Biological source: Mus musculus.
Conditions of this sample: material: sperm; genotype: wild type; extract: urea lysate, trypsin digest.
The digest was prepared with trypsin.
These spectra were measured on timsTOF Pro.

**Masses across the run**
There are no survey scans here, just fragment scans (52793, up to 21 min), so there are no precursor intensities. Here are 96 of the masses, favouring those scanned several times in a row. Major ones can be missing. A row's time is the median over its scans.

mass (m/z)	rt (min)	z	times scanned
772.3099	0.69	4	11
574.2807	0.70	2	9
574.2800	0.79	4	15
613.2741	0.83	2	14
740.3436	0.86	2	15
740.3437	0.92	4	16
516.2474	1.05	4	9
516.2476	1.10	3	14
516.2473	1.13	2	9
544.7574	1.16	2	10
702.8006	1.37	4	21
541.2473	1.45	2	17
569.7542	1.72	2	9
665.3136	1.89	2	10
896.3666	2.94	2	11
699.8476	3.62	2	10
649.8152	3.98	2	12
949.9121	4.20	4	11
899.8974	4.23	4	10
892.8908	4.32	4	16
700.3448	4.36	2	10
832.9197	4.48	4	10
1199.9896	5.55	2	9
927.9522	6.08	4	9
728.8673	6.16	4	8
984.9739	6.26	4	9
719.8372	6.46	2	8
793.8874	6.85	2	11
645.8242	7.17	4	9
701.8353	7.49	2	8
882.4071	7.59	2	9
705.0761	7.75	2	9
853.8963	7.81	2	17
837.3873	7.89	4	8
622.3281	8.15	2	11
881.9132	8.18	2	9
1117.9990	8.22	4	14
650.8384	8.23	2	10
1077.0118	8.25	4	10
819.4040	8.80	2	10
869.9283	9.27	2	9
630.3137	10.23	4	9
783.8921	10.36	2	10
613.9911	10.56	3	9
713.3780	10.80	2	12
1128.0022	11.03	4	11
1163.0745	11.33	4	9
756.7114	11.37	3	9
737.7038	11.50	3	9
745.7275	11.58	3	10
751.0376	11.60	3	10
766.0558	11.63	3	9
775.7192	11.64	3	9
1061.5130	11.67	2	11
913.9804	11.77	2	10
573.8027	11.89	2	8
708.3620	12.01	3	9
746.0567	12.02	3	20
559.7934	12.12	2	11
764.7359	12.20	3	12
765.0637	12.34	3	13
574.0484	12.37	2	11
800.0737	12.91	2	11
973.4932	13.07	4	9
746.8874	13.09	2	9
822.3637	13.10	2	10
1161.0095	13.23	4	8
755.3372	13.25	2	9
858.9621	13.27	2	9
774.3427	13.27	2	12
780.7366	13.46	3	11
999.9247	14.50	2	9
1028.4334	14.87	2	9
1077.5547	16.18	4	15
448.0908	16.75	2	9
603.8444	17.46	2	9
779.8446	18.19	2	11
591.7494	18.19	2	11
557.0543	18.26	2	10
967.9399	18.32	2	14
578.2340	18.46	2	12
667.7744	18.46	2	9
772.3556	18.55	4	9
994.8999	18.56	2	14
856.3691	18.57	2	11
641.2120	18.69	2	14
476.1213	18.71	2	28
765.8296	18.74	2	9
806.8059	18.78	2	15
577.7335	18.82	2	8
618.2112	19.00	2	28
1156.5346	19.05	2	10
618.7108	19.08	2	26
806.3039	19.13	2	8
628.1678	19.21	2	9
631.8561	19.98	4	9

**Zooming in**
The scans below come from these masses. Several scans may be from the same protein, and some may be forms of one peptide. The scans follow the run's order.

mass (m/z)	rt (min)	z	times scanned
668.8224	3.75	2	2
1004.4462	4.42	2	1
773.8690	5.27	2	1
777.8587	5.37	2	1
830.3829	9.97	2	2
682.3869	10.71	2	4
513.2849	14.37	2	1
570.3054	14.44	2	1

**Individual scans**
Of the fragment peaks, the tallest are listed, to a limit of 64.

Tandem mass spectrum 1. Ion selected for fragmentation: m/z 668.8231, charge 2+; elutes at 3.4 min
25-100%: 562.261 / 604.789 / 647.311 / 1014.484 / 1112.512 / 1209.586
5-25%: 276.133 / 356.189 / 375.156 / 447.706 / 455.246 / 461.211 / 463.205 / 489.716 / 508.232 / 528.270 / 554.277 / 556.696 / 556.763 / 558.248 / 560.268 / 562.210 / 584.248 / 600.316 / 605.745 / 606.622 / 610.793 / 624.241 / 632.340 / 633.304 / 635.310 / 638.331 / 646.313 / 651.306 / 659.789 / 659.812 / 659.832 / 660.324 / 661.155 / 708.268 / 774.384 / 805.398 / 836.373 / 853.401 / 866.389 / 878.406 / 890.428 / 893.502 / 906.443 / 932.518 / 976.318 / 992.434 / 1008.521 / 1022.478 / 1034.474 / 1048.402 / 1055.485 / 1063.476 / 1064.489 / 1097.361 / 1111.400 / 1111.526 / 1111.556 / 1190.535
Candidate: (+57.02)-APPHELTEEEK
Confidence: 30%
Alternatives: none
Source protein: Cytoplasmic dynein 1 intermediate chain 2 (Dync1i2, O88487), if the peptide is right
Ion assignments: y10(2+) = 604.789 | prec-H2O(2+) = 659.812 | y8 = 1014.484 | y9 = 1111.526 | b10 = 1190.535

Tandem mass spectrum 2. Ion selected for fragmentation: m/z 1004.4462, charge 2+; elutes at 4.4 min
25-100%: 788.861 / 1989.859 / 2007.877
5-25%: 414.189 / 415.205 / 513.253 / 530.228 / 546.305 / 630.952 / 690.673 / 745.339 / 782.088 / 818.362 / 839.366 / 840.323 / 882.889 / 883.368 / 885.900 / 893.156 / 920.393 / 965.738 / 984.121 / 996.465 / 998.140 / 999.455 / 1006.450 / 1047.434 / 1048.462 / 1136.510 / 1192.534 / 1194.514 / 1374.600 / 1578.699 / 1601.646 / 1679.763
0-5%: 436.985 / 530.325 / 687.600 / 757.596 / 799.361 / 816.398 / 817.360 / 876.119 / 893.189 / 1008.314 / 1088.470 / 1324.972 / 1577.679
Candidate: no reliable match

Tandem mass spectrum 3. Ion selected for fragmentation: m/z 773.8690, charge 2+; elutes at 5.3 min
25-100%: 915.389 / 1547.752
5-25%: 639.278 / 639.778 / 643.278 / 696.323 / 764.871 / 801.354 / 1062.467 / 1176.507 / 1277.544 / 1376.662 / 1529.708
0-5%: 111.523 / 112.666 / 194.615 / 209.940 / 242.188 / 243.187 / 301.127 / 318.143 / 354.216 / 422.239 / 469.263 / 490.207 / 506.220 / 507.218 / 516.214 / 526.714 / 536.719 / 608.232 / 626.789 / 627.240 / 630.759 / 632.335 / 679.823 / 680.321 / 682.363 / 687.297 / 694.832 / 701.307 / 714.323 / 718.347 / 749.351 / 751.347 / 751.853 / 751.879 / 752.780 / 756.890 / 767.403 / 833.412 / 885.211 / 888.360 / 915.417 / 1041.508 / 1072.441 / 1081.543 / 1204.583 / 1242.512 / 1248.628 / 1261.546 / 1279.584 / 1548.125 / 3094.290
Candidate: (+57.02)-VITNFNSAHDTDR
Confidence: 70%
Alternatives: none
Source protein: Protein-glutamine gamma-glutamyltransferase E (Tgm3, Q08189), if the peptide is right
Ion assignments: a2 = 242.188 | y4 = 506.220 | y11-NH3(2+) = 630.759 | b5 = 632.335 | y11(2+) = 639.278 | y11(2+) M+1 = 639.778 | y5 = 643.278 | y12-NH3(2+) = 687.297 | y6 = 714.323 | prec-H2O(2+) = 764.871 | y7 = 801.354 | b7 = 833.412 | y8 = 915.389 | b9 = 1041.508 | y9 = 1062.467 | y10 = 1176.507 | y11 = 1277.544

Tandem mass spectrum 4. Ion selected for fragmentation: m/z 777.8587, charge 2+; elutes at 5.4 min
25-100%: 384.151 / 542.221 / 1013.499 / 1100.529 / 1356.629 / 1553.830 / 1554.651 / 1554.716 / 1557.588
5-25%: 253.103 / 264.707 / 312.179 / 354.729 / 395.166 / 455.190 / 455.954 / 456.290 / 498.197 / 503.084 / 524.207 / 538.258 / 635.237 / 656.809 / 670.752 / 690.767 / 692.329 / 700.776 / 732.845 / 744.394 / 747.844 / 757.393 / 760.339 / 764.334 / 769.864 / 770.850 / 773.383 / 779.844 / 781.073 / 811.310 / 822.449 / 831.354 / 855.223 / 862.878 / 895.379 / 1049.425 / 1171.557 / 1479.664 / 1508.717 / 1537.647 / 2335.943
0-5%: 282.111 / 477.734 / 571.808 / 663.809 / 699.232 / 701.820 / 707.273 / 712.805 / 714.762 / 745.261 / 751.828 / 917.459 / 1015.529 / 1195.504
Candidate: (+57.02)-DPNASPGDAGEQAIR
Confidence: 30%
Alternatives: D(+57.02)PNASPGDAGEQAIR (5%)
Source protein: Vinculin (Vcl, Q64727), if the peptide is right
Ion assignments, taking the likeliest candidate: b3 = 384.151 | b4 = 455.190 | b5-H2O = 524.207 | b5 = 542.221 | y7 = 744.394 | b8 = 811.310 | y10 = 1013.499 | y11 = 1100.529 | y12 = 1171.557 | prec = 1554.716

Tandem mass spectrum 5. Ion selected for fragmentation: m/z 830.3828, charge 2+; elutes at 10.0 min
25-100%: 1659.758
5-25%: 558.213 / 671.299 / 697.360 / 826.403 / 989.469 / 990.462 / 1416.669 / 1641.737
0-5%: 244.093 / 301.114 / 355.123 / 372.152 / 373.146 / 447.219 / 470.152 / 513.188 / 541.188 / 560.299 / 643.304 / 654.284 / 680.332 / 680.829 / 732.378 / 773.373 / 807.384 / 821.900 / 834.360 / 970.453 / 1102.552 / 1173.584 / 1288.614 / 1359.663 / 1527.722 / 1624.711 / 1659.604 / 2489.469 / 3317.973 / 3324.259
Candidate: DQGADAIYEHINEGK
Confidence: 99%
Alternatives: none
Source protein: Cytochrome b-c1 complex subunit 9 (Uqcr10, Q8R1I1)
Ion assignments: b2 = 244.093 | b3 = 301.114 | b4-NH3 = 355.123 | b4 = 372.152 | y4 = 447.219 | b5-NH3 = 470.152 | b6-NH3 = 541.188 | b6 = 558.213 | y5 = 560.299 | a7 = 643.304 | b7 = 671.299 | y12(2+) = 680.332 | y12(2+) M+1 = 680.829 | y6 = 697.360 | y7 = 826.403 | b8 = 834.360 | y8 = 989.469 | y9 = 1102.552 | y10 = 1173.584 | y11 = 1288.614 | y12 = 1359.663 | y13 = 1416.669 | y14-NH3 = 1527.722 | prec = 1659.758

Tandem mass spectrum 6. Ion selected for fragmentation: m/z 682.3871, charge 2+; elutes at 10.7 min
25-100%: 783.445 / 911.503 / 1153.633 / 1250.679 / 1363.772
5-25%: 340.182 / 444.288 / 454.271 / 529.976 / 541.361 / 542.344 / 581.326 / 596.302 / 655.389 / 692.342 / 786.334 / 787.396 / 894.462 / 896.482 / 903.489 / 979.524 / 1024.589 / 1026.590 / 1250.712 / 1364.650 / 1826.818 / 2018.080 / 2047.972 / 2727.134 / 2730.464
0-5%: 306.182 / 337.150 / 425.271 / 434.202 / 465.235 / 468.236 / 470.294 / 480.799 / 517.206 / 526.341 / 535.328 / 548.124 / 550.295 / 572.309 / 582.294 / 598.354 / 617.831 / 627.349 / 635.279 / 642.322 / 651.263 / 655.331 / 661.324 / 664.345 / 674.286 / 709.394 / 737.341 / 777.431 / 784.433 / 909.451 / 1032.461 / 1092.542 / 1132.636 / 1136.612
Candidate: LPELQQNPLVGR
Confidence: 99%
Alternatives: none
Source protein: Calcineurin subunit B type 2 (Ppp3r2, Q63811)
Ion assignments: b3 = 340.182 | y4 = 444.288 | b5 = 581.326 | internal-PELQQ = 596.302 | y6 = 655.389 | b6 = 709.394 | y7 = 783.445 | y8-NH3 = 894.462 | y8 = 911.503 | y9 = 1024.589 | b10 = 1132.636 | y10-NH3 = 1136.612 | y10 = 1153.633 | y11 = 1250.679 | prec = 1363.772

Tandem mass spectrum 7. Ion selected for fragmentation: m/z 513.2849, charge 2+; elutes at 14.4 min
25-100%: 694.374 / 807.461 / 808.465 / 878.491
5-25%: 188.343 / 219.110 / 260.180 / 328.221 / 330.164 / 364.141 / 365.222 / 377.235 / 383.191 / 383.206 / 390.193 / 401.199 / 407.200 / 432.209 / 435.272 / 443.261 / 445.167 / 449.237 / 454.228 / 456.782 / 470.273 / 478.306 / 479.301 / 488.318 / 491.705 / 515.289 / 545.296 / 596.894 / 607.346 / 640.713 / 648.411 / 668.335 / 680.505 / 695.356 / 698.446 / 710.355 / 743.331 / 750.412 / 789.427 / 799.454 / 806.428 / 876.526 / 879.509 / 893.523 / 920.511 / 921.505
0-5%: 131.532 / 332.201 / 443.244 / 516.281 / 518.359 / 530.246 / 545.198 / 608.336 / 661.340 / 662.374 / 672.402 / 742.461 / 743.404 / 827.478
Candidate: FAISELFAK
Confidence: 99%
Alternatives: none
Source protein: Nucleolin (Ncl, P09405)
Ion assignments: b2 = 219.110 | internal-ISE = 330.164 | b3 = 332.201 | y3 = 365.222 | y4 = 478.306 | y5 = 607.346 | y6 = 694.374 | y7 = 807.461 | y8 = 878.491

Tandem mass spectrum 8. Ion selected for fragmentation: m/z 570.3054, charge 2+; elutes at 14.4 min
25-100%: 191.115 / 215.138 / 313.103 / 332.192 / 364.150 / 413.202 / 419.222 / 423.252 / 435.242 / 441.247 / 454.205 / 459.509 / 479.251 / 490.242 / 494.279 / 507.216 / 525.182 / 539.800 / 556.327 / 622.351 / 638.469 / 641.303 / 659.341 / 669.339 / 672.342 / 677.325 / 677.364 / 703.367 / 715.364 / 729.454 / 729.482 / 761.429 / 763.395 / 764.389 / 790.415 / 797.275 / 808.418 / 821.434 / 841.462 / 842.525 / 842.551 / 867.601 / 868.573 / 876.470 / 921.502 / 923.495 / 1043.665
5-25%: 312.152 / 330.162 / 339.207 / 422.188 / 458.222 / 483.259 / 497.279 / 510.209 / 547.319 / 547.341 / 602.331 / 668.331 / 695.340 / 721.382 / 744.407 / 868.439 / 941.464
Compared with scan 7, this peptide measures about 114.04 Da heavier. Recurring here: scan 7's b3. Shifted by that mass: that scan's y3 to 479.251 (y4 here), y5 to 721.382 (y6 here), y7 to 921.502 (y8 here).
Candidate: FAISELFAKN
Confidence: 60%
Alternatives: none
Source protein: Nucleolin (Ncl, P09405), if the peptide is right
Ion assignments: a2 = 191.115 | b3 = 332.192 | b4 = 419.222 | y4 = 479.251 | y6-H2O = 703.367 | y6 = 721.382 | b7-H2O = 790.415 | b7 = 808.418 | y8 = 921.502

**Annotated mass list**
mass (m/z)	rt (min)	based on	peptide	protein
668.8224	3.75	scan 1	(+57.02)-APPHELTEEEK (only a guess)	Dync1i2, if the peptide is right
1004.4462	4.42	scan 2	unknown	-
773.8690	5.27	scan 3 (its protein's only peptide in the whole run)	(+57.02)-VITNFNSAHDTDR (uncertain)	Tgm3, if the peptide is right (rests on one peptide)
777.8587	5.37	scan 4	(+57.02)-DPNASPGDAGEQAIR (only a guess)	Vcl, if the peptide is right
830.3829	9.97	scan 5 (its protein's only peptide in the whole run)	DQGADAIYEHINEGK	Uqcr10 (rests on one peptide)
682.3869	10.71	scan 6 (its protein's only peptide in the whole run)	LPELQQNPLVGR	Ppp3r2 (rests on one peptide)
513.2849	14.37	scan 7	FAISELFAK	Ncl
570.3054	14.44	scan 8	FAISELFAKN (uncertain)	Ncl, if the peptide is right